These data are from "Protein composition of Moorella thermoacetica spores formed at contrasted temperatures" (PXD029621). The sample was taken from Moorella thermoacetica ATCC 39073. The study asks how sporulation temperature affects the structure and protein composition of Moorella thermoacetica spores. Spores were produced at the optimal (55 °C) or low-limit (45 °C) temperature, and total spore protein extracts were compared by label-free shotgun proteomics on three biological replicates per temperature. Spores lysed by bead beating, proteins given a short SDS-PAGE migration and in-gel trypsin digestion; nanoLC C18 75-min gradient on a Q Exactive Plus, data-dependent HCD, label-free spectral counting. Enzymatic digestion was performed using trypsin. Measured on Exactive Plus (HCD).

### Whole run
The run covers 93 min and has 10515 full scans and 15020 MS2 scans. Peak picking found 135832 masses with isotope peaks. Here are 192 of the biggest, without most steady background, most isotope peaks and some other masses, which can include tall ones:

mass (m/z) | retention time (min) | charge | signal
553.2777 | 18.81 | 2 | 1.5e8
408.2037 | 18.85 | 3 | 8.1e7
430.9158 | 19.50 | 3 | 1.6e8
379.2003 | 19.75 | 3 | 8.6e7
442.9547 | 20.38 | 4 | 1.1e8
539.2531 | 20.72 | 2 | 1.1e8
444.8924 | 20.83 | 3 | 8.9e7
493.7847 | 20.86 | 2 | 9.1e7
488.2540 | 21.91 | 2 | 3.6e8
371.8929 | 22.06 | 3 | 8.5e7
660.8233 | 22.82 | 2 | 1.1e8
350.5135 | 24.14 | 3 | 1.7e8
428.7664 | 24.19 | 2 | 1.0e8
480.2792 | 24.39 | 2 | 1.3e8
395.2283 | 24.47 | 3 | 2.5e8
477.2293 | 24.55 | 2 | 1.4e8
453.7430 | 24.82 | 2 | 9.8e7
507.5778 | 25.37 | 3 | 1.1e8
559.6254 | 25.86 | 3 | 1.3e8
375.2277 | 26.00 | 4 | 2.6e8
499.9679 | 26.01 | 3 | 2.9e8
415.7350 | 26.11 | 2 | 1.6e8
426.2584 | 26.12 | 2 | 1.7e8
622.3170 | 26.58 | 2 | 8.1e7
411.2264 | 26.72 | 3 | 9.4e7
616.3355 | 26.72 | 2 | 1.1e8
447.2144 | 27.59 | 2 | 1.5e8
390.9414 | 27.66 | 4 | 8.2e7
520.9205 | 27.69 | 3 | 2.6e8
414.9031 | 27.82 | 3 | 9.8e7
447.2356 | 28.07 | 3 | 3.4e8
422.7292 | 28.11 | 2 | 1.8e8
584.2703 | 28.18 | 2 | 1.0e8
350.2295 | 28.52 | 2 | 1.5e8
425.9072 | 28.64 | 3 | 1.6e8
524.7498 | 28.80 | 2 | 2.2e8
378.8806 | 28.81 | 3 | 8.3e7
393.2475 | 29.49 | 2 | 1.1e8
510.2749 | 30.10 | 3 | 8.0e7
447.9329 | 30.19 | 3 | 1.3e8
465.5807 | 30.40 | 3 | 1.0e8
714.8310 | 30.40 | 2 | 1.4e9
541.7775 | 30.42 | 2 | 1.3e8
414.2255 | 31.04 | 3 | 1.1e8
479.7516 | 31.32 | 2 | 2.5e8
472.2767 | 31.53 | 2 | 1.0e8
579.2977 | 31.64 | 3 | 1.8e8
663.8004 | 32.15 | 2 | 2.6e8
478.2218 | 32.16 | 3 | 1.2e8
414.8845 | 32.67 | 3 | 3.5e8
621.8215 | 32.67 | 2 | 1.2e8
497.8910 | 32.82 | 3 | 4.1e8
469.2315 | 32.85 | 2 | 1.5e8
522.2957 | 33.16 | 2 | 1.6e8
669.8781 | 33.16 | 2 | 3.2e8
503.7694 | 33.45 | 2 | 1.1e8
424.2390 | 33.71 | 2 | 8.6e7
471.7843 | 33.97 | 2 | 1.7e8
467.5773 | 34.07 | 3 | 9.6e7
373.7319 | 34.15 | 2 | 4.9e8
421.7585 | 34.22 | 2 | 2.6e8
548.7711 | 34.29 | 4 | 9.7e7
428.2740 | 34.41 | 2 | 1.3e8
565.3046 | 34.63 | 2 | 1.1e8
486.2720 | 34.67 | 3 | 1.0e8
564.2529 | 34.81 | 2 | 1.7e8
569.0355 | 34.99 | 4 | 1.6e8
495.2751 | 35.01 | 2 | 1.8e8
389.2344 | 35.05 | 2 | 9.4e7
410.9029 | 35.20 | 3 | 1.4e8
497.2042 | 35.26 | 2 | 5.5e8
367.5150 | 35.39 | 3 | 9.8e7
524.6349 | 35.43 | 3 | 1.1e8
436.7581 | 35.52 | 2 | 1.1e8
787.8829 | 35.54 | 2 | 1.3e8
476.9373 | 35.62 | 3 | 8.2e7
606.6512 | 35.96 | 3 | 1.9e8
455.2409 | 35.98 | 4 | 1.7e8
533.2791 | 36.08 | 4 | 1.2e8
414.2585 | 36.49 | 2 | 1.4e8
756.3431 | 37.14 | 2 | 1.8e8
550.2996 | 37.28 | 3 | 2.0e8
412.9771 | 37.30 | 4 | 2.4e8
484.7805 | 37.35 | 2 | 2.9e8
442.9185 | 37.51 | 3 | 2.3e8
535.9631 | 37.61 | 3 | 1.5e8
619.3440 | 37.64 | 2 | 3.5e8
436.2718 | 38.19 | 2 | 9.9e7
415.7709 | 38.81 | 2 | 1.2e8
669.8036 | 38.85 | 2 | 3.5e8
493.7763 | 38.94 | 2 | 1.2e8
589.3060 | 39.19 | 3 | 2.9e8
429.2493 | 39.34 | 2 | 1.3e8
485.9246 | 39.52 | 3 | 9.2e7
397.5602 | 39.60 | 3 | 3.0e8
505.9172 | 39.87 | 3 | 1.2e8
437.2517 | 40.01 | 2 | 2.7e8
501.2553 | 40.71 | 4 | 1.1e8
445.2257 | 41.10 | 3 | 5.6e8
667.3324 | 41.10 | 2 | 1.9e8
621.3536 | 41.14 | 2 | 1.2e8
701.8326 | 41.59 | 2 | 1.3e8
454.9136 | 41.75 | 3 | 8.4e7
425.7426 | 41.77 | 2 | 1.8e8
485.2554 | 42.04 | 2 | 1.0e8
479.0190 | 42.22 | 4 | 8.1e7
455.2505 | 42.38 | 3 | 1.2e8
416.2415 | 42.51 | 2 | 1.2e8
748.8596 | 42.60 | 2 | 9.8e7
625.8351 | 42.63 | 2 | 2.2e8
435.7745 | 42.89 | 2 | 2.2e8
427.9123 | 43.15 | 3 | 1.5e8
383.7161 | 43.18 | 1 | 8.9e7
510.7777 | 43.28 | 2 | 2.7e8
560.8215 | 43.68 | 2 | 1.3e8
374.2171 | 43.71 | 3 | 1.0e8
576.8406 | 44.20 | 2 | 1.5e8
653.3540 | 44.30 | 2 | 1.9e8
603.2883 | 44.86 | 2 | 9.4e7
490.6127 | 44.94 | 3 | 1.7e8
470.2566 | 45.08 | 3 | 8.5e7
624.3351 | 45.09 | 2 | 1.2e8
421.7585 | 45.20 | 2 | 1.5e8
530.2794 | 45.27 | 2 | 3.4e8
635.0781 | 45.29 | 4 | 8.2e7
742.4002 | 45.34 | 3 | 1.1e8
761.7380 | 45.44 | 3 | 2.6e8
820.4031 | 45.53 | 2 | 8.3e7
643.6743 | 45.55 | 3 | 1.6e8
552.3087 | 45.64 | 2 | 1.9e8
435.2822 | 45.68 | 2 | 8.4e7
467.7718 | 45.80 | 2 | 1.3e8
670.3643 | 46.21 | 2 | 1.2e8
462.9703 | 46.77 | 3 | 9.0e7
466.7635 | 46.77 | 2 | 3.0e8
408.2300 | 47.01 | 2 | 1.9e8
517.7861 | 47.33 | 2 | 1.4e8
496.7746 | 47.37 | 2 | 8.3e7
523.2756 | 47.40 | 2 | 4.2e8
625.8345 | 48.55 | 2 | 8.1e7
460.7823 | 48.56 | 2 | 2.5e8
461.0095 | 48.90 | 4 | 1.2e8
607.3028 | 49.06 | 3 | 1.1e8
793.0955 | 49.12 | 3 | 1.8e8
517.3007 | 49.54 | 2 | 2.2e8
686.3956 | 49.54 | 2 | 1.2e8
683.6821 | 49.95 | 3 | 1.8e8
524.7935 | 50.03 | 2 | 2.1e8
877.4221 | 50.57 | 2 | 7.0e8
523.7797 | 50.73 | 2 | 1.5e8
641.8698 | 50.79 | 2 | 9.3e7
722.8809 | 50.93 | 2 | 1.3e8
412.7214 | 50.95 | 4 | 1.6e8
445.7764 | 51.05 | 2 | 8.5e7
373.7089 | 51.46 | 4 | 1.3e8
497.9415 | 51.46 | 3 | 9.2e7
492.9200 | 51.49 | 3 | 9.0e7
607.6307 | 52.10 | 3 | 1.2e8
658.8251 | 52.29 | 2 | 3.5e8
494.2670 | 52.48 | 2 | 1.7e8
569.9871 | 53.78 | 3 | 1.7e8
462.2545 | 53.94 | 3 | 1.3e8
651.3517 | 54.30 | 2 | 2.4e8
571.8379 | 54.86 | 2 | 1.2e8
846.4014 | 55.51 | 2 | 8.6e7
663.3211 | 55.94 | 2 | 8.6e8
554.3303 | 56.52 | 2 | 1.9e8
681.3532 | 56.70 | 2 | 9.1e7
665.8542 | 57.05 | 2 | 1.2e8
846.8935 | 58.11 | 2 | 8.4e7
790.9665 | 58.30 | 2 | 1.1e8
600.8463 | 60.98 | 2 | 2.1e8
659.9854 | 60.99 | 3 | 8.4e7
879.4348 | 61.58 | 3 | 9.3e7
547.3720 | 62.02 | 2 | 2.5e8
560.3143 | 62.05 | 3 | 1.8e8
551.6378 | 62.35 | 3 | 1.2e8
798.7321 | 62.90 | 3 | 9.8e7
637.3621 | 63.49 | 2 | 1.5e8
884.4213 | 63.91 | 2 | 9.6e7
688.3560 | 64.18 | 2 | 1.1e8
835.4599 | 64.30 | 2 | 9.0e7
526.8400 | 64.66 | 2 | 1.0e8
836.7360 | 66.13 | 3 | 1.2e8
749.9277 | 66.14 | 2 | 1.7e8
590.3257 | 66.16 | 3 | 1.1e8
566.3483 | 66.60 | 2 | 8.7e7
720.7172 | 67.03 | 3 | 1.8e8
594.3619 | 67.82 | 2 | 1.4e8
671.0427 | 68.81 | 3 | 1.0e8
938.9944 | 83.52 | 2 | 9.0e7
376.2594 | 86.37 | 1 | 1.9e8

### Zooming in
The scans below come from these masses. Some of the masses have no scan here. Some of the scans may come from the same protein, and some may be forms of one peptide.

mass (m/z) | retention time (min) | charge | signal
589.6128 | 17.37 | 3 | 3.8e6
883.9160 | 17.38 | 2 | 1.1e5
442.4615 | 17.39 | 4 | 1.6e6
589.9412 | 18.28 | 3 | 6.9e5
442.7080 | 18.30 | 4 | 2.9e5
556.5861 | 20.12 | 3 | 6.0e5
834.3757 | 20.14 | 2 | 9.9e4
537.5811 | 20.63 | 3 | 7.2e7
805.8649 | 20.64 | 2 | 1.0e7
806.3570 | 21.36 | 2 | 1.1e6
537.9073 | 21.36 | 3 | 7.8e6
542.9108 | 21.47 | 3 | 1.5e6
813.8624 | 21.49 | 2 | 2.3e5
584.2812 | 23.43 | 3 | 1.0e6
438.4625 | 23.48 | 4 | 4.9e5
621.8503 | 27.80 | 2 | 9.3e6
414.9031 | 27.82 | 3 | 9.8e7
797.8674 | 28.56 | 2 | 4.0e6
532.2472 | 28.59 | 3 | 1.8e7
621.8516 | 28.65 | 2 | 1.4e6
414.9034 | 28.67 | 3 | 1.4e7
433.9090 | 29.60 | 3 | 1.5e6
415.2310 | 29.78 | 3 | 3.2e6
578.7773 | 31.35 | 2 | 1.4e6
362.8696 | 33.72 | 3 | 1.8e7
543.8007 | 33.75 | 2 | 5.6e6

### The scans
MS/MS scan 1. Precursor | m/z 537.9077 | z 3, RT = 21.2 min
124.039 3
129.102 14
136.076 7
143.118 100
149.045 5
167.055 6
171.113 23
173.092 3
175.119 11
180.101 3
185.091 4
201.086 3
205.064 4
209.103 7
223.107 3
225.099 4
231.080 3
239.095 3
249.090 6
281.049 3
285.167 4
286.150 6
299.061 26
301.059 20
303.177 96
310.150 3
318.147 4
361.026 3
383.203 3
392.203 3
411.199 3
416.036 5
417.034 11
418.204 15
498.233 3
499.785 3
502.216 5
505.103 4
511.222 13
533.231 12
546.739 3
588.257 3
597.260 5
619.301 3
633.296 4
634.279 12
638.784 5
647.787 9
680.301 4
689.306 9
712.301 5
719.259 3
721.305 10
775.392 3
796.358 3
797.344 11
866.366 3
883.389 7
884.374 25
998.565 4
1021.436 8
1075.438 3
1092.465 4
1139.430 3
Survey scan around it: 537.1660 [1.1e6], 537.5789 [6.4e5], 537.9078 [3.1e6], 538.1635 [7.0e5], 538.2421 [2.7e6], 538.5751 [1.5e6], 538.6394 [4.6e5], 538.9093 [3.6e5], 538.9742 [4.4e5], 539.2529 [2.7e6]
Matches:
1. GLM(+15.99)TTAHSYTN(+0.98)DQR 0.99
Protein: Glyceraldehyde-3-phosphate dehydrogenase (Moth_0262, Q2RLU2)
Identified fragments: 175.119: y1, 303.177: y2, 418.204: y3, 533.231: y4, 634.279: y5, 797.344: y6, 884.374: y7, 1021.436: y8, 511.222: y8(2+), 1092.465: y9, 546.739: y9(2+), 597.260: y10(2+), 647.787: y11(2+), 721.305: y12(2+), 171.113: b2, 318.147: b3, 285.167: y2-H2O, 286.150: y2-NH3, 866.366: y7-H2O, 502.216: y8-H2O(2+), 1075.438: y9-NH3, 588.257: y10-H2O(2+), 638.784: y11-H2O(2+), 689.306: y12-CH4SO(2+), 712.301: y12-H2O(2+), 143.118: a2, 173.092: TA internal, 209.103: AH internal, 225.099: HS internal, 231.080: M(+15.99)T-H2O internal, 249.090: M(+15.99)T internal, 310.150: TAH internal, 411.199: TTAH internal, 136.076: Imm-Y

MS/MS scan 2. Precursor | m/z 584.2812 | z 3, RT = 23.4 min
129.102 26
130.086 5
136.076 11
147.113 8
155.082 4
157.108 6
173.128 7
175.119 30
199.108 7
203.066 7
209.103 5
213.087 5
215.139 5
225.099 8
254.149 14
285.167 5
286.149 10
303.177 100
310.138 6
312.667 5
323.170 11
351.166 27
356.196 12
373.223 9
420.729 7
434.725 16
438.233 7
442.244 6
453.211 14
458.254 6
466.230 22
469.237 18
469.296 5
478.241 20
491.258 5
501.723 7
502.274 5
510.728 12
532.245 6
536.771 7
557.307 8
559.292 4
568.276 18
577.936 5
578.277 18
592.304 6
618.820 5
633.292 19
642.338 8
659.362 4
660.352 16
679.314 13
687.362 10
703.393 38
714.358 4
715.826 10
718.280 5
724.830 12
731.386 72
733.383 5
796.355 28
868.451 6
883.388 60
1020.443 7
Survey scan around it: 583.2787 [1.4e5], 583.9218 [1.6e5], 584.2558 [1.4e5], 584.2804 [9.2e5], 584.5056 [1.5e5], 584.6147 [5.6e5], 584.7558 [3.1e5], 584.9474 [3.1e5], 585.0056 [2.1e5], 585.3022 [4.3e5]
Matches:
1. RGLMTTAHSYTNDQR 0.99
Protein: Glyceraldehyde-3-phosphate dehydrogenase (Moth_0262, Q2RLU2)
Identified fragments: 175.119: y1, 303.177: y2, 532.245: y4, 633.292: y5, 796.355: y6, 883.388: y7, 1020.443: y8, 510.728: y8(2+), 458.254: b4, 660.352: b6, 731.386: b7, 868.451: b8, 434.725: b8(2+), 478.241: b9(2+), 724.830: b13(2+), 157.108: y1-H2O, 285.167: y2-H2O, 286.149: y2-NH3, 501.723: y8-H2O(2+), 642.338: b6-H2O, 714.358: b7-NH3, 469.237: b9-H2O(2+), 715.826: b13-H2O(2+), 703.393: a7, 578.277: prec-H2O(3+), 209.103: AH internal, 225.099: HS internal, 136.076: Imm-Y

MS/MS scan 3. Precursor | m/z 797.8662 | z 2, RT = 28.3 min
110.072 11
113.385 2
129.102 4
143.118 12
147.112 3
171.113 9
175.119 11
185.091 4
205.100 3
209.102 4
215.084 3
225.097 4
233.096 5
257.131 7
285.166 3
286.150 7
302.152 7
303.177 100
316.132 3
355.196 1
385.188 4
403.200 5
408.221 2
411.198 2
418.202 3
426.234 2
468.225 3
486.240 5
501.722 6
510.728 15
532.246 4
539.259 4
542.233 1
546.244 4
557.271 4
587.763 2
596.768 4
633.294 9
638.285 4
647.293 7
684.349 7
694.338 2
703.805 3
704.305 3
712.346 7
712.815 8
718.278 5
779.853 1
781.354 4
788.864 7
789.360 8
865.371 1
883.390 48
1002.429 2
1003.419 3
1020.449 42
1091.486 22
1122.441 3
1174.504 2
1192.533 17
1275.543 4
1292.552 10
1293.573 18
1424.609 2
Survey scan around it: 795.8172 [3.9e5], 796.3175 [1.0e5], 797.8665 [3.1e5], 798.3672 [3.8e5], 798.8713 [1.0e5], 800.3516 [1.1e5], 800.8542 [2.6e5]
Compared with scan 2, the neutral mass is about 156.10 Da lighter. The peaks in common include scan 2's y1, y2, y4, y5, y7, y8 and y8(2+). Moved by the same mass: that scan's b4 to 302.152 (b3 here), b8 to 712.346 (b7 here).
Matches:
1. GLMTTAHSYTNDQR 0.99
Protein: Glyceraldehyde-3-phosphate dehydrogenase (Moth_0262, Q2RLU2)
Identified fragments: 175.119: y1, 303.177: y2, 418.202: y3, 532.246: y4, 633.294: y5, 883.390: y7, 1020.449: y8, 510.728: y8(2+), 1091.486: y9, 546.244: y9(2+), 1192.533: y10, 596.768: y10(2+), 1293.573: y11, 647.293: y11(2+), 1424.609: y12, 712.815: y12(2+), 171.113: b2, 302.152: b3, 403.200: b4, 712.346: b7, 1292.552: b12, 285.166: y2-H2O, 286.150: y2-NH3, 865.371: y7-H2O, 1002.429: y8-H2O, 1003.419: y8-NH3, 501.722: y8-H2O(2+), 587.763: y10-H2O(2+), 638.285: y11-H2O(2+), 703.805: y12-H2O(2+), 704.305: y12-NH3(2+), 385.188: b4-H2O, 486.240: b5-H2O, 557.271: b6-H2O, 694.338: b7-H2O, 1275.543: b12-NH3, 143.118: a2, 684.349: a7, 788.864: prec-H2O(2+), 789.360: prec-NH3(2+), 205.100: MT-CO internal, 209.102: AH internal, 215.084: MT-H2O internal, 225.097: HS internal, 233.096: MT internal, 411.198: TTAH internal, 110.072: Imm-H

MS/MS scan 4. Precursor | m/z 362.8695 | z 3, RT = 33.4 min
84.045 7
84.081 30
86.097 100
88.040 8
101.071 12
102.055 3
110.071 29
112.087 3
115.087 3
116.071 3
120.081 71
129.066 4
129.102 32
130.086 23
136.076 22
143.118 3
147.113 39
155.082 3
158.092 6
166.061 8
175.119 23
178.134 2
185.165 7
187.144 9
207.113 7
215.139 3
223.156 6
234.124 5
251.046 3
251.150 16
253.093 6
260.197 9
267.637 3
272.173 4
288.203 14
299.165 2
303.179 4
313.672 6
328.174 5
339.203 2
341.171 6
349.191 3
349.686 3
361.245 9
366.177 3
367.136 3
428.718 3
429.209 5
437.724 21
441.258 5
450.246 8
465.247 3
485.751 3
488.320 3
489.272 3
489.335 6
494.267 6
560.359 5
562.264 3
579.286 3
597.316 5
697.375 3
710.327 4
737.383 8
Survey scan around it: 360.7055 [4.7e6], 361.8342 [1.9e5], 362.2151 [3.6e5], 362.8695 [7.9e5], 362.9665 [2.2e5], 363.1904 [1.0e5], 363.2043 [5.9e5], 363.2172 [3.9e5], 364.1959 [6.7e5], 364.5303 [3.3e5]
Matches:
1. VLHDNFTIK 0.99
Protein: Glyceraldehyde-3-phosphate dehydrogenase (Moth_0262, Q2RLU2)
Identified fragments: 147.113: y1, 260.197: y2, 361.245: y3, 737.383: y6, 437.724: y7(2+), 494.267: y8(2+), 465.247: b4, 579.286: b5, 129.102: y1-H2O, 130.086: y1-NH3, 428.718: y7-H2O(2+), 429.209: y7-NH3(2+), 485.751: y8-NH3(2+), 562.264: b5-NH3, 185.165: a2, 187.144: TI-CO internal, 215.139: TI internal, 223.156: LH-CO internal, 251.150: LH internal, 253.093: HD internal, 366.177: LHD internal, 367.136: HDN internal, 84.081: Imm-K-NH3, 86.097: Imm-L/I, 88.040: Imm-D, 110.071: Imm-H, 120.081: Imm-F

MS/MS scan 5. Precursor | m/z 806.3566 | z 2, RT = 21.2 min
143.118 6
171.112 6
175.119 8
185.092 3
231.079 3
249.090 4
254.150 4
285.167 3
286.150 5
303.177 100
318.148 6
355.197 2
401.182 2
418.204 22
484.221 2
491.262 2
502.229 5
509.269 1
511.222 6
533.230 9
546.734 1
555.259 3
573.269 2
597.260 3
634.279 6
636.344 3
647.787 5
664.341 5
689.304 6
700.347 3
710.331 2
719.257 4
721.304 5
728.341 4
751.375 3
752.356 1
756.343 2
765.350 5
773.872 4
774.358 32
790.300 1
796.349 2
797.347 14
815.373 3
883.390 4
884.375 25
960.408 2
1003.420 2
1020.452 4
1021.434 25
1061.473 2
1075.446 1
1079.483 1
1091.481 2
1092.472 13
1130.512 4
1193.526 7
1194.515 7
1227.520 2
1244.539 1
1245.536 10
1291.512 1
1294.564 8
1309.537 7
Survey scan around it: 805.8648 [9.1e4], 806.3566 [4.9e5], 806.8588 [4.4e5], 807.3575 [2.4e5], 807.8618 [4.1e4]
Same neutral mass as scan 1, in a different charge state and at about the same time. The peaks in common include scan 1's y7, y8, y8(2+), y9, y9(2+), y10(2+), y11(2+) and y12(2+).
Matches:
1. GLM(+15.99)TTAHSYTN(+0.98)DQR 0.99
Protein: Glyceraldehyde-3-phosphate dehydrogenase (Moth_0262, Q2RLU2)
Identified fragments: 175.119: y1, 303.177: y2, 418.204: y3, 533.230: y4, 634.279: y5, 797.347: y6, 884.375: y7, 1021.434: y8, 511.222: y8(2+), 1092.472: y9, 546.734: y9(2+), 1193.526: y10, 597.260: y10(2+), 1294.564: y11, 647.787: y11(2+), 721.304: y12(2+), 171.112: b2, 318.148: b3, 728.341: b7, 815.373: b8, 1079.483: b10, 1194.515: b11, 1309.537: b12, 285.167: y2-H2O, 286.150: y2-NH3, 1003.420: y8-H2O, 1075.446: y9-NH3, 689.304: y12-CH4SO(2+), 254.150: b3-CH4SO, 355.197: b4-CH4SO, 401.182: b4-H2O, 502.229: b5-H2O, 573.269: b6-H2O, 664.341: b7-CH4SO, 710.331: b7-H2O, 751.375: b8-CH4SO, 1061.473: b10-H2O, 1130.512: b11-CH4SO, 1245.536: b12-CH4SO, 143.118: a2, 700.347: a7, 774.358: prec-CH4SO(2+), 231.079: M(+15.99)T-H2O internal, 249.090: M(+15.99)T internal

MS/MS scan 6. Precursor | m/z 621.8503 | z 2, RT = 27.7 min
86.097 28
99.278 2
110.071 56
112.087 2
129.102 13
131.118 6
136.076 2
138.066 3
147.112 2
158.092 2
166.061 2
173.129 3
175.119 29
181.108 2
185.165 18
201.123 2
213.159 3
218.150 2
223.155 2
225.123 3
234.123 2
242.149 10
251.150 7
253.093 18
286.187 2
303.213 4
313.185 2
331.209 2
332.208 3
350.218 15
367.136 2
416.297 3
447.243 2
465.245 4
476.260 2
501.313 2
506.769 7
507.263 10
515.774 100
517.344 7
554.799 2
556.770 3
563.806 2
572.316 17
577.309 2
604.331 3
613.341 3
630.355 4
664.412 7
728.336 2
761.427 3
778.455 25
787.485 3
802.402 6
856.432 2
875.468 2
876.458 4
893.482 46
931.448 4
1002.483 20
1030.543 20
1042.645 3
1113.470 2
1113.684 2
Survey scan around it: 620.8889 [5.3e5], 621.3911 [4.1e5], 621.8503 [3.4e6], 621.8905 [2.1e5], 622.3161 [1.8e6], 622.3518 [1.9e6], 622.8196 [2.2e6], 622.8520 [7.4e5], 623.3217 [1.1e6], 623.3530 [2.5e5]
Compared with scan 4, this peptide measures about 156.10 Da heavier. Recurring here: that scan's b4. Shifted by that mass, divided by the ion's charge: that scan's y1 to 303.213 (y2 here), y2 to 416.297 (y3 here), y3 to 517.344 (y4 here), y6 to 893.482 (y7 here), y7(2+) to 515.774 (y8(2+) here).
Matches:
1. VLHDNFTIKR 0.99
Protein: Glyceraldehyde-3-phosphate dehydrogenase (Moth_0262, Q2RLU2)
Identified fragments: 175.119: y1, 303.213: y2, 416.297: y3, 517.344: y4, 664.412: y5, 778.455: y6, 893.482: y7, 447.243: y7(2+), 1030.543: y8, 515.774: y8(2+), 572.316: y9(2+), 213.159: b2, 350.218: b3, 465.245: b4, 158.092: y1-NH3, 286.187: y2-NH3, 761.427: y6-NH3, 875.468: y7-H2O, 876.458: y7-NH3, 506.769: y8-H2O(2+), 507.263: y8-NH3(2+), 563.806: y9-NH3(2+), 332.208: b3-H2O, 185.165: a2, 613.341: prec-NH3(2+), 223.155: LH-CO internal, 251.150: LH internal, 253.093: HD internal, 367.136: HDN internal, 86.097: Imm-L/I, 110.071: Imm-H, 112.087: Imm-R-NH3
Further peaks fit a co-eluting peptide: IQAEGDEAVGVR (2+), giving 242.149: b2, 313.185: b3, 331.209: y3, 501.313: y5, 630.355: y6, 802.402: y8, 931.448: y9, 1002.483: y10

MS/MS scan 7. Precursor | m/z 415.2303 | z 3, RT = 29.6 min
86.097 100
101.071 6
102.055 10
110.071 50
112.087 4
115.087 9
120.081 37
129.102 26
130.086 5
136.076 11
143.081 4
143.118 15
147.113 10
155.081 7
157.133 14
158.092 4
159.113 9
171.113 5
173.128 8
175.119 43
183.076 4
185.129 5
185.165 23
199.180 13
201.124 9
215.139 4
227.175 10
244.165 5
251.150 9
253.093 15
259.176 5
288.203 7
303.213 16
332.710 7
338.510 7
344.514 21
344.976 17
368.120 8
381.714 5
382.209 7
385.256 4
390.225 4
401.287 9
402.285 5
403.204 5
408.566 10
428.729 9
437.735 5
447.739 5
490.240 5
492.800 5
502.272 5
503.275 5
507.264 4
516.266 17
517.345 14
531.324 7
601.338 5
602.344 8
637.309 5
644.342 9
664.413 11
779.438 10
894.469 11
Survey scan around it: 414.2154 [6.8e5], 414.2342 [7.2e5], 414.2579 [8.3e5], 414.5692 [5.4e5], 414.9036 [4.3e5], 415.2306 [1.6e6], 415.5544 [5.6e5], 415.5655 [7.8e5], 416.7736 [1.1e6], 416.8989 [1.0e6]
Compared with scan 6, this peptide measures about 0.98 Da heavier. The peaks in common include scan 6's y1, y2, y4 and y5. Shifted by that mass, divided by the ion's charge: scan 6's y6 to 779.438, y7 to 894.469, y7(2+) to 447.739, y8(2+) to 516.266.
Matches:
1. VLHDN(+0.98)FTIKR 0.99
Protein: Glyceraldehyde-3-phosphate dehydrogenase (Moth_0262, Q2RLU2)
Identified fragments: 175.119: y1, 303.213: y2, 517.345: y4, 259.176: y4(2+), 664.413: y5, 332.710: y5(2+), 779.438: y6, 390.225: y6(2+), 894.469: y7, 447.739: y7(2+), 516.266: y8(2+), 344.514: y8(3+), 382.209: y9(3+), 158.092: y1-NH3, 381.714: y6-NH3(2+), 507.264: y8-H2O(2+), 185.165: a2, 215.139: TI internal, 251.150: LH internal, 253.093: HD internal, 368.120: HDN(+0.98) internal, 86.097: Imm-L/I, 110.071: Imm-H, 112.087: Imm-R-NH3, 120.081: Imm-F

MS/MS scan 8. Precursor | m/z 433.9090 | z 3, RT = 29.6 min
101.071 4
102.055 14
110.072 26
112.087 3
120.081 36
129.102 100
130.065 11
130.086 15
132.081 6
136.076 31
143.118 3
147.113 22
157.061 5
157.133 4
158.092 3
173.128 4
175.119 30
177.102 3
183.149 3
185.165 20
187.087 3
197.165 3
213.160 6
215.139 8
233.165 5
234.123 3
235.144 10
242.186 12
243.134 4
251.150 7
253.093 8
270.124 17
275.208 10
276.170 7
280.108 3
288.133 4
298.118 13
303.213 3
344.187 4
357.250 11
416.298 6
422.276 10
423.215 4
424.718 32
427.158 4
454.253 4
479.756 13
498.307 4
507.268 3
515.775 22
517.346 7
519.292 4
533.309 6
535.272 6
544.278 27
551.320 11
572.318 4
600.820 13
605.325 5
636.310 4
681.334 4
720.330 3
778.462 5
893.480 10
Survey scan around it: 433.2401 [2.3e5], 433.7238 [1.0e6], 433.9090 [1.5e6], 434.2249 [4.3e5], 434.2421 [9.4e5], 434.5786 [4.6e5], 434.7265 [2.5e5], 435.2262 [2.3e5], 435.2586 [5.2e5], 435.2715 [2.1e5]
Compared with scan 6, the neutral mass is about 57.02 Da heavier. Shared peaks include scan 6's b2, y1, y2, y3, y4, y6 and y7.
Matches:
1. VLH(+57.02)DNFTIKR 0.70
2. something unlisted 0.30
Protein: Glyceraldehyde-3-phosphate dehydrogenase (Moth_0262, Q2RLU2), if the peptide is right
Identified fragments: 175.119: y1, 303.213: y2, 416.298: y3, 517.346: y4, 778.462: y6, 893.480: y7, 213.160: b2, 636.310: b5, 158.092: y1-NH3, 185.165: a2, 110.072: Imm-H, 112.087: Imm-R-NH3, 120.081: Imm-F

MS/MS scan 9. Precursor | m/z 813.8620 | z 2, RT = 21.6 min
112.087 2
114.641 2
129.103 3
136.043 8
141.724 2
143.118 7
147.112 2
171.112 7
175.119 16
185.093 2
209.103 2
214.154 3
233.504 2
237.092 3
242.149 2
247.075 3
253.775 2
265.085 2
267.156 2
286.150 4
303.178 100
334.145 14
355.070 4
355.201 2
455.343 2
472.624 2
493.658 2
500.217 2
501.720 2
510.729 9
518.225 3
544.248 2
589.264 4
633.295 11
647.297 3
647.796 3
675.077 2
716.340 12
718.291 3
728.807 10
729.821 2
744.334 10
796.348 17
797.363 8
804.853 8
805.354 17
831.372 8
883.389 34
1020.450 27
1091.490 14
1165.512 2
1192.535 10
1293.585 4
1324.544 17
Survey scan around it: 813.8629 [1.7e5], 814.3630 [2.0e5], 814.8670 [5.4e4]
Against scan 3, this peptide measures about 31.99 Da heavier. Recurring here: scan 3's y5, y7, y8, y8(2+), y9, y10, y11 and y11(2+). Shifted by that mass, divided by the ion's charge: that scan's b3 to 334.145, b7 to 744.334, b12 to 1324.544, y12(2+) to 728.807.
Matches:
1. GLM(+31.99)TTAHSYTNDQR 0.90
Protein: Glyceraldehyde-3-phosphate dehydrogenase (Moth_0262, Q2RLU2)
Identified fragments: 175.119: y1, 303.178: y2, 633.295: y5, 796.348: y6, 883.389: y7, 1020.450: y8, 510.729: y8(2+), 1091.490: y9, 1192.535: y10, 1293.585: y11, 647.297: y11(2+), 728.807: y12(2+), 171.112: b2, 334.145: b3, 744.334: b7, 831.372: b8, 1324.544: b12, 286.150: y2-NH3, 501.720: y8-H2O(2+), 518.225: b5-H2O, 589.264: b6-H2O, 718.291: b13-NH3(2+), 143.118: a2, 716.340: a7, 804.853: prec-H2O(2+), 805.354: prec-NH3(2+), 209.103: AH internal, 237.092: M(+31.99)T-CO internal, 247.075: M(+31.99)T-H2O internal, 265.085: M(+31.99)T internal, 112.087: Imm-R-NH3, 647.796: y11(2+) M+1

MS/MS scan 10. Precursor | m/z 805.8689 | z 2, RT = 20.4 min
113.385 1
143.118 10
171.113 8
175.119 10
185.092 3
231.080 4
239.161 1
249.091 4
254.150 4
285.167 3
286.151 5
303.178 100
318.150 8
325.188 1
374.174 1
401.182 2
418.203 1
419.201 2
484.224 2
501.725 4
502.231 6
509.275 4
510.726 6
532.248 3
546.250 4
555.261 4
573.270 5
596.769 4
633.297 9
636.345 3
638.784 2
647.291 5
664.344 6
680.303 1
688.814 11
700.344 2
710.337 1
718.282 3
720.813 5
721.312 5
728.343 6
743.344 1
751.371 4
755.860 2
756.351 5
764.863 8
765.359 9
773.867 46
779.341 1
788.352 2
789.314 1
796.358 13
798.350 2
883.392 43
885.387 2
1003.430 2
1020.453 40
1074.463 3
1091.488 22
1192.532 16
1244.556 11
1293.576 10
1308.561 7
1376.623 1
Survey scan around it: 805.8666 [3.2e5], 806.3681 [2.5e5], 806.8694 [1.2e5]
Relative to scan 5, the neutral mass is about 0.98 Da lighter. Shared peaks include that scan's b2, b3, b7, y1, y2 and y3. Moved by the same mass: that scan's b12 to 1308.561, y4 to 532.248, y5 to 633.297, y6 to 796.358, y7 to 883.392.
Matches:
1. GLM(+15.99)TTAHSYTNDQR 0.99
Protein: Glyceraldehyde-3-phosphate dehydrogenase (Moth_0262, Q2RLU2)
Identified fragments: 175.119: y1, 303.178: y2, 418.203: y3, 532.248: y4, 633.297: y5, 796.358: y6, 883.392: y7, 1020.453: y8, 510.726: y8(2+), 1091.488: y9, 546.250: y9(2+), 1192.532: y10, 596.769: y10(2+), 1293.576: y11, 647.291: y11(2+), 720.813: y12(2+), 171.113: b2, 318.150: b3, 419.201: b4, 728.343: b7, 1308.561: b12, 285.167: y2-H2O, 286.151: y2-NH3, 779.341: y6-NH3, 1003.430: y8-NH3, 501.725: y8-H2O(2+), 1074.463: y9-NH3, 638.784: y11-NH3(2+), 1376.623: y12-CH4SO, 688.814: y12-CH4SO(2+), 254.150: b3-CH4SO, 401.182: b4-H2O, 502.231: b5-H2O, 573.270: b6-H2O, 664.344: b7-CH4SO, 710.337: b7-H2O, 751.371: b8-CH4SO, 1244.556: b12-CH4SO, 143.118: a2, 700.344: a7, 773.867: prec-CH4SO(2+), 231.080: M(+15.99)T-H2O internal, 249.091: M(+15.99)T internal, 721.312: y12(2+) M+1

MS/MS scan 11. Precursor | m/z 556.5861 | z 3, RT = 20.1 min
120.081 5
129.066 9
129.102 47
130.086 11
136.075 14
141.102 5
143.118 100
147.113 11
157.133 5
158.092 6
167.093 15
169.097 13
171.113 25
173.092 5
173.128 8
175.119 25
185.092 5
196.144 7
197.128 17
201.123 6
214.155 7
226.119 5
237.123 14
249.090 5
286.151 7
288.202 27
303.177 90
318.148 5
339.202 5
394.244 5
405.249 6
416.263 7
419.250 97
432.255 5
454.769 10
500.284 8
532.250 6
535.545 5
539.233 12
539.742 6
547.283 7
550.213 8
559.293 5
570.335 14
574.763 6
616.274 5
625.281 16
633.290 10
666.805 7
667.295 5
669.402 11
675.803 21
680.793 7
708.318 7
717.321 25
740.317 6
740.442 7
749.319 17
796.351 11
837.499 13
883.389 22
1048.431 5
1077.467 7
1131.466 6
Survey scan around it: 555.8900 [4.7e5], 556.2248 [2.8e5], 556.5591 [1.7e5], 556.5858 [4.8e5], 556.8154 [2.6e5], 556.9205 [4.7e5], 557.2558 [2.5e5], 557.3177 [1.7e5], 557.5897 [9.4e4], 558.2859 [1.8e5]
Compared with scan 10, this peptide measures about 57.01 Da heavier. The peaks in common include that scan's b2, b3, y1, y2, y4, y5, y6 and y7. Shifted by that mass, divided by the ion's charge: that scan's y8 to 1077.467, y8(2+) to 539.233, y9(2+) to 574.763, y10(2+) to 625.281, y11(2+) to 675.803.
Matches:
1. GLM(+15.99)TTAH(+57.02)SYTNDQR 0.90
Protein: Glyceraldehyde-3-phosphate dehydrogenase (Moth_0262, Q2RLU2)
Identified fragments: 175.119: y1, 303.177: y2, 532.250: y4, 633.290: y5, 796.351: y6, 883.389: y7, 1077.467: y8, 539.233: y8(2+), 574.763: y9(2+), 625.281: y10(2+), 675.803: y11(2+), 749.319: y12(2+), 171.113: b2, 318.148: b3, 158.092: y1-NH3, 286.151: y2-NH3, 616.274: y5-NH3, 1131.466: y9-NH3, 666.805: y11-H2O(2+), 667.295: y11-NH3(2+), 717.321: y12-CH4SO(2+), 740.317: y12-H2O(2+), 143.118: a2, 173.092: TA internal, 249.090: M(+15.99)T internal, 136.075: Imm-Y

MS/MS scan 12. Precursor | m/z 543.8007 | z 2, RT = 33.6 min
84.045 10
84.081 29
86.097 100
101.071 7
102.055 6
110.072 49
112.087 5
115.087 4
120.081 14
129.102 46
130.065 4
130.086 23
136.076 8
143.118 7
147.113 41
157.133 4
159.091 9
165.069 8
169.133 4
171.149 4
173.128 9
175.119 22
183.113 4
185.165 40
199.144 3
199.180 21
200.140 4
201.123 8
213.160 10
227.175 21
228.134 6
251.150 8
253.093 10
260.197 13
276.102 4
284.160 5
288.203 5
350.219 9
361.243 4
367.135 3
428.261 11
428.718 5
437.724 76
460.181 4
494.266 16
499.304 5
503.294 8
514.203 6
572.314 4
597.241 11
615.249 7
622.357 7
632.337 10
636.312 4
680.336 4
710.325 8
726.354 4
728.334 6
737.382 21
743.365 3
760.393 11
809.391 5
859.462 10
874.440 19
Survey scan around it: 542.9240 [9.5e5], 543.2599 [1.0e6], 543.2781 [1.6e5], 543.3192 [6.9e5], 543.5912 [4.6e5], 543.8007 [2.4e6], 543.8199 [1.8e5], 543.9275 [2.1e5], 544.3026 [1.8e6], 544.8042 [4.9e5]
The same neutral mass as scan 4, in a different charge state and at about the same time. Recurring here: scan 4's y1, y2, y3, y6, y7(2+) and y8(2+).
Matches:
1. VLHDNFTIK 0.99
Protein: Glyceraldehyde-3-phosphate dehydrogenase (Moth_0262, Q2RLU2)
Identified fragments: 147.113: y1, 260.197: y2, 361.243: y3, 622.357: y5, 737.382: y6, 874.440: y7, 437.724: y7(2+), 494.266: y8(2+), 213.160: b2, 350.219: b3, 726.354: b6, 129.102: y1-H2O, 130.086: y1-NH3, 428.718: y7-H2O(2+), 809.391: b7-H2O, 185.165: a2, 251.150: LH internal, 253.093: HD internal, 367.135: HDN internal, 514.203: HDNF internal, 84.081: Imm-K-NH3, 86.097: Imm-L/I, 110.072: Imm-H, 120.081: Imm-F
Further peaks fit a co-eluting peptide: LLVQEGATVR (2+), giving 175.119: y1, 227.175: b2, 503.294: y5, 632.337: y6, 760.393: y7, 859.462: y8

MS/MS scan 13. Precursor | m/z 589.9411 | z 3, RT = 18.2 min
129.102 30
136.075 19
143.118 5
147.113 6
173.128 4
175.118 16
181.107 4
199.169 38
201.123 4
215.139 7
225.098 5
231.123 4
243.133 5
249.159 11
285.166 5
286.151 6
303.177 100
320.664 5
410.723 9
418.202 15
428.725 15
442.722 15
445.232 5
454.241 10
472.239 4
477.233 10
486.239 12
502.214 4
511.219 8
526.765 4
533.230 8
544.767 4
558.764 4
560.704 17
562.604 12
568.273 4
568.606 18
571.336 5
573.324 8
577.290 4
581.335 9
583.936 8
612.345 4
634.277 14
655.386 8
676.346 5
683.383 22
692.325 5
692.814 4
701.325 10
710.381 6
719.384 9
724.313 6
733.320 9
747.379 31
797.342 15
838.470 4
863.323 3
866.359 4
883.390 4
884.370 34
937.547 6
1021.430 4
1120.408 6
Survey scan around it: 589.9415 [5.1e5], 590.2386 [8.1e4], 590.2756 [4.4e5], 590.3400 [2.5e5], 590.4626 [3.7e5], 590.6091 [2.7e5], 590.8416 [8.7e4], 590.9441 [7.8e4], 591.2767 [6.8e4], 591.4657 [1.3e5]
Relative to scan 1, this peptide measures about 156.10 Da heavier. Recurring here: that scan's y2, y3, y4, y5, y6, y7, y8 and y8(2+).
Matches:
1. RGLM(+15.99)TTAHSYTN(+0.98)DQR 0.99
Protein: Glyceraldehyde-3-phosphate dehydrogenase (Moth_0262, Q2RLU2)
Identified fragments: 175.118: y1, 303.177: y2, 418.202: y3, 533.230: y4, 634.277: y5, 797.342: y6, 884.370: y7, 1021.430: y8, 511.219: y8(2+), 676.346: b6, 747.379: b7, 442.722: b8(2+), 486.239: b9(2+), 733.320: b13(2+), 285.166: y2-H2O, 286.151: y2-NH3, 866.359: y7-H2O, 502.214: y8-H2O(2+), 612.345: b6-CH4SO, 683.383: b7-CH4SO, 477.233: b9-H2O(2+), 558.764: b10-H2O(2+), 724.313: b13-H2O(2+), 719.384: a7, 568.606: prec-CH4SO(3+), 583.936: prec-H2O(3+), 225.098: HS internal, 136.075: Imm-Y

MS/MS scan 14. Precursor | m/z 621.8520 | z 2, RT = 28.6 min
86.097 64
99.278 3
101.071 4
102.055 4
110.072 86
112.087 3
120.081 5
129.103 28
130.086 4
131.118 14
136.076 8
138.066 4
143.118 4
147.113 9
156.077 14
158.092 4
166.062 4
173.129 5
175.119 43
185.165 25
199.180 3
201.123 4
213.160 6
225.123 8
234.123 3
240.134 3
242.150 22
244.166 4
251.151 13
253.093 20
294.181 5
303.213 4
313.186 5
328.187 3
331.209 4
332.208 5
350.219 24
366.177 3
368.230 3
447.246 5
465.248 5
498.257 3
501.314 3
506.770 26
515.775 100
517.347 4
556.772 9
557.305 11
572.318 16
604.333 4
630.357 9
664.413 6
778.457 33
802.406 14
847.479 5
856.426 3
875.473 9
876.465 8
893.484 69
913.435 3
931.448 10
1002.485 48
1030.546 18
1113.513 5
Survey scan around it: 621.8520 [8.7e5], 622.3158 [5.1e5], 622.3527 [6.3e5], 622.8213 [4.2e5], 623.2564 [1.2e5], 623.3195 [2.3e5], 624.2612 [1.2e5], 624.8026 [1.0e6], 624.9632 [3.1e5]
Same precursor as scan 6. Shared peaks include scan 6's y4, y5, y6, y7, y7(2+), y8, y8(2+) and y9(2+).
Matches:
1. VLHDNFTIKR 0.99
Protein: Glyceraldehyde-3-phosphate dehydrogenase (Moth_0262, Q2RLU2)
Identified fragments: 175.119: y1, 303.213: y2, 517.347: y4, 664.413: y5, 778.457: y6, 893.484: y7, 447.246: y7(2+), 1030.546: y8, 515.775: y8(2+), 572.318: y9(2+), 213.160: b2, 350.219: b3, 465.248: b4, 158.092: y1-NH3, 875.473: y7-H2O, 876.465: y7-NH3, 506.770: y8-H2O(2+), 332.208: b3-H2O, 185.165: a2, 251.151: LH internal, 253.093: HD internal, 366.177: LHD internal, 86.097: Imm-L/I, 110.072: Imm-H, 112.087: Imm-R-NH3, 120.081: Imm-F
Further peaks fit a co-eluting peptide: IQAEGDEAVGVR (2+), giving 242.150: b2, 313.186: b3, 331.209: y3, 501.314: y5, 630.357: y6, 802.406: y8, 931.448: y9, 1002.485: y10

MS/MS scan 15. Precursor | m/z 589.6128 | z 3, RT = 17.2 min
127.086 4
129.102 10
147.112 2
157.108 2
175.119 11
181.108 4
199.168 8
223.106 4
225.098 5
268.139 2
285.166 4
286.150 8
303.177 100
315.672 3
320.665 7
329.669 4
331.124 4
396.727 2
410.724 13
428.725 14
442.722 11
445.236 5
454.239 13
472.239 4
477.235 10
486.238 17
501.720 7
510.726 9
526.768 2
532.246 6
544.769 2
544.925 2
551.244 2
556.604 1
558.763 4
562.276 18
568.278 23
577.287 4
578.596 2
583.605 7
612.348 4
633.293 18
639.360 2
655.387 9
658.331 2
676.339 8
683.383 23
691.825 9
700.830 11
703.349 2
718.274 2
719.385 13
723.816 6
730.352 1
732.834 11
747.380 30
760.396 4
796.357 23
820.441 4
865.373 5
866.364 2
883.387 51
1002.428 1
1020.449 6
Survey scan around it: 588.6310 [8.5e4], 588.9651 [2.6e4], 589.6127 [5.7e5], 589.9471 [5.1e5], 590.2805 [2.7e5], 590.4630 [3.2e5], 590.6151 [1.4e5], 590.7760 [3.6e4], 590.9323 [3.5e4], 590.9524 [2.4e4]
Compared with scan 13, the neutral mass is about 0.98 Da lighter. Recurring here: scan 13's b6, b7, b8(2+), b9(2+), y1 and y2. Moved by the same mass, divided by the ion's charge: scan 13's b13(2+) to 732.834, y4 to 532.246, y5 to 633.293, y6 to 796.357, y7 to 883.387.
Matches:
1. RGLM(+15.99)TTAHSYTNDQR 0.99
Protein: Glyceraldehyde-3-phosphate dehydrogenase (Moth_0262, Q2RLU2)
Identified fragments: 175.119: y1, 303.177: y2, 532.246: y4, 633.293: y5, 796.357: y6, 883.387: y7, 1020.449: y8, 510.726: y8(2+), 676.339: b6, 747.380: b7, 442.722: b8(2+), 486.238: b9(2+), 732.834: b13(2+), 157.108: y1-H2O, 285.166: y2-H2O, 286.150: y2-NH3, 865.373: y7-H2O, 866.364: y7-NH3, 1002.428: y8-H2O, 501.720: y8-H2O(2+), 612.348: b6-CH4SO, 658.331: b6-H2O, 329.669: b6-H2O(2+), 683.383: b7-CH4SO, 730.352: b7-NH3, 820.441: b8-CH4SO, 477.235: b9-H2O(2+), 558.763: b10-H2O(2+), 723.816: b13-H2O(2+), 719.385: a7, 568.278: prec-CH4SO(3+), 583.605: prec-H2O(3+), 225.098: HS internal, 331.124: TND internal

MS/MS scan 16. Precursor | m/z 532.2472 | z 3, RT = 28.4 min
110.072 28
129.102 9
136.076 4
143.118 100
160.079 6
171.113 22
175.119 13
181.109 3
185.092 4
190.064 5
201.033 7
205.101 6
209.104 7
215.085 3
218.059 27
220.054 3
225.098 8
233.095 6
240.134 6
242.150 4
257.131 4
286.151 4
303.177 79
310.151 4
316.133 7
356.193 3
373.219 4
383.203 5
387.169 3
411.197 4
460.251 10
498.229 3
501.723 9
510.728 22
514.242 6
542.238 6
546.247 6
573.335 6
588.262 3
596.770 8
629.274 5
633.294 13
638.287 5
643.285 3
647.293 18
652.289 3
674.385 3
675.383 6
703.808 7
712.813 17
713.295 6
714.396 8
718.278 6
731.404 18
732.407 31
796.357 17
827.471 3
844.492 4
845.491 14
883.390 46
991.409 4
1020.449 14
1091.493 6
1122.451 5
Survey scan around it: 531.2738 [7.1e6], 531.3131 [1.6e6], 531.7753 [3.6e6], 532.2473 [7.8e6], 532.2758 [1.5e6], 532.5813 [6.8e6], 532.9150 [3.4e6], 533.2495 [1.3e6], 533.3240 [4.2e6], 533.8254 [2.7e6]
The same neutral mass as scan 3, at another charge and at about the same time. Recurring here: that scan's y7, y8, y8(2+), y9, y9(2+), y10(2+), y11(2+) and y12(2+).
Matches:
1. GLMTTAHSYTNDQR 0.99
Protein: Glyceraldehyde-3-phosphate dehydrogenase (Moth_0262, Q2RLU2)
Identified fragments: 175.119: y1, 303.177: y2, 633.294: y5, 796.357: y6, 883.390: y7, 1020.449: y8, 510.728: y8(2+), 1091.493: y9, 546.247: y9(2+), 596.770: y10(2+), 647.293: y11(2+), 712.813: y12(2+), 171.113: b2, 286.151: y2-NH3, 514.242: y4-H2O, 501.723: y8-H2O(2+), 588.262: y10-NH3(2+), 638.287: y11-H2O(2+), 703.808: y12-H2O(2+), 143.118: a2, 181.109: AH-CO internal, 205.101: MT-CO internal, 209.104: AH internal, 215.085: MT-H2O internal, 225.098: HS internal, 233.095: MT internal, 310.151: TAH internal, 411.197: TTAH internal, 110.072: Imm-H, 136.076: Imm-Y
Further peaks fit a co-eluting peptide: GC(+57.02)IGTISPTR (2+), giving 218.059: b2, 373.219: y3, 460.251: y4, 573.335: y5, 674.385: y6, 731.404: y7, 844.492: y8

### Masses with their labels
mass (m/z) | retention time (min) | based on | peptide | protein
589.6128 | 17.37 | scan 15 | RGLM(+15.99)TTAHSYTNDQR | Glyceraldehyde-3-phosphate dehydrogenase (Q2RLU2)
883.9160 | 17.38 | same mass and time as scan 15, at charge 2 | RGLM(+15.99)TTAHSYTNDQR | Glyceraldehyde-3-phosphate dehydrogenase (Q2RLU2)
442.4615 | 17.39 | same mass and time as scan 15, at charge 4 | RGLM(+15.99)TTAHSYTNDQR | Glyceraldehyde-3-phosphate dehydrogenase (Q2RLU2)
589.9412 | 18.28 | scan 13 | RGLM(+15.99)TTAHSYTN(+0.98)DQR | Glyceraldehyde-3-phosphate dehydrogenase (Q2RLU2)
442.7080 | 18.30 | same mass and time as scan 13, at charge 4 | RGLM(+15.99)TTAHSYTN(+0.98)DQR | Glyceraldehyde-3-phosphate dehydrogenase (Q2RLU2)
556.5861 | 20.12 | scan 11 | GLM(+15.99)TTAH(+57.02)SYTNDQR | Glyceraldehyde-3-phosphate dehydrogenase (Q2RLU2)
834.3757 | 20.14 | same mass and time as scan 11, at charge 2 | GLM(+15.99)TTAH(+57.02)SYTNDQR | Glyceraldehyde-3-phosphate dehydrogenase (Q2RLU2)
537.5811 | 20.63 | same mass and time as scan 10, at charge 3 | GLM(+15.99)TTAHSYTNDQR | Glyceraldehyde-3-phosphate dehydrogenase (Q2RLU2)
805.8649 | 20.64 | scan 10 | GLM(+15.99)TTAHSYTNDQR | Glyceraldehyde-3-phosphate dehydrogenase (Q2RLU2)
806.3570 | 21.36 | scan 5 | GLM(+15.99)TTAHSYTN(+0.98)DQR | Glyceraldehyde-3-phosphate dehydrogenase (Q2RLU2)
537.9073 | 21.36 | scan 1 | GLM(+15.99)TTAHSYTN(+0.98)DQR | Glyceraldehyde-3-phosphate dehydrogenase (Q2RLU2)
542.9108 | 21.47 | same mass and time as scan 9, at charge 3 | GLM(+31.99)TTAHSYTNDQR | Glyceraldehyde-3-phosphate dehydrogenase (Q2RLU2)
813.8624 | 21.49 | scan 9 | GLM(+31.99)TTAHSYTNDQR | Glyceraldehyde-3-phosphate dehydrogenase (Q2RLU2)
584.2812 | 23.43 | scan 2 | RGLMTTAHSYTNDQR | Glyceraldehyde-3-phosphate dehydrogenase (Q2RLU2)
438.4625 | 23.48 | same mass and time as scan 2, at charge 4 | RGLMTTAHSYTNDQR | Glyceraldehyde-3-phosphate dehydrogenase (Q2RLU2)
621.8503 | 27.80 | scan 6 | VLHDNFTIKR | Glyceraldehyde-3-phosphate dehydrogenase (Q2RLU2)
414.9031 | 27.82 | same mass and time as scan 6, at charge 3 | VLHDNFTIKR | Glyceraldehyde-3-phosphate dehydrogenase (Q2RLU2)
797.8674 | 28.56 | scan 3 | GLMTTAHSYTNDQR | Glyceraldehyde-3-phosphate dehydrogenase (Q2RLU2)
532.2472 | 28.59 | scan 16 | GLMTTAHSYTNDQR | Glyceraldehyde-3-phosphate dehydrogenase (Q2RLU2)
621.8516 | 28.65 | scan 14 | VLHDNFTIKR | Glyceraldehyde-3-phosphate dehydrogenase (Q2RLU2)
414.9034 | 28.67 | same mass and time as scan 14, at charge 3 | VLHDNFTIKR | Glyceraldehyde-3-phosphate dehydrogenase (Q2RLU2)
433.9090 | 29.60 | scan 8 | VLH(+57.02)DNFTIKR (uncertain) | Glyceraldehyde-3-phosphate dehydrogenase (Q2RLU2), if the peptide is right
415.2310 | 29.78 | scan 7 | VLHDN(+0.98)FTIKR | Glyceraldehyde-3-phosphate dehydrogenase (Q2RLU2)
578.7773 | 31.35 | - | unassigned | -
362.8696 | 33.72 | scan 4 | VLHDNFTIK | Glyceraldehyde-3-phosphate dehydrogenase (Q2RLU2)
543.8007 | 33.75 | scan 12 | VLHDNFTIK | Glyceraldehyde-3-phosphate dehydrogenase (Q2RLU2)

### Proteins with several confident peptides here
- Scans 1, 2, 3, 4, 5, 6, 7, 9, 10, 11, 12, 13, 14, 15 and 16: 4 peptides of Glyceraldehyde-3-phosphate dehydrogenase (Moth_0262, Q2RLU2). These scans cover residues 163-186 of its 335 residues. Scan 8 may belong here too.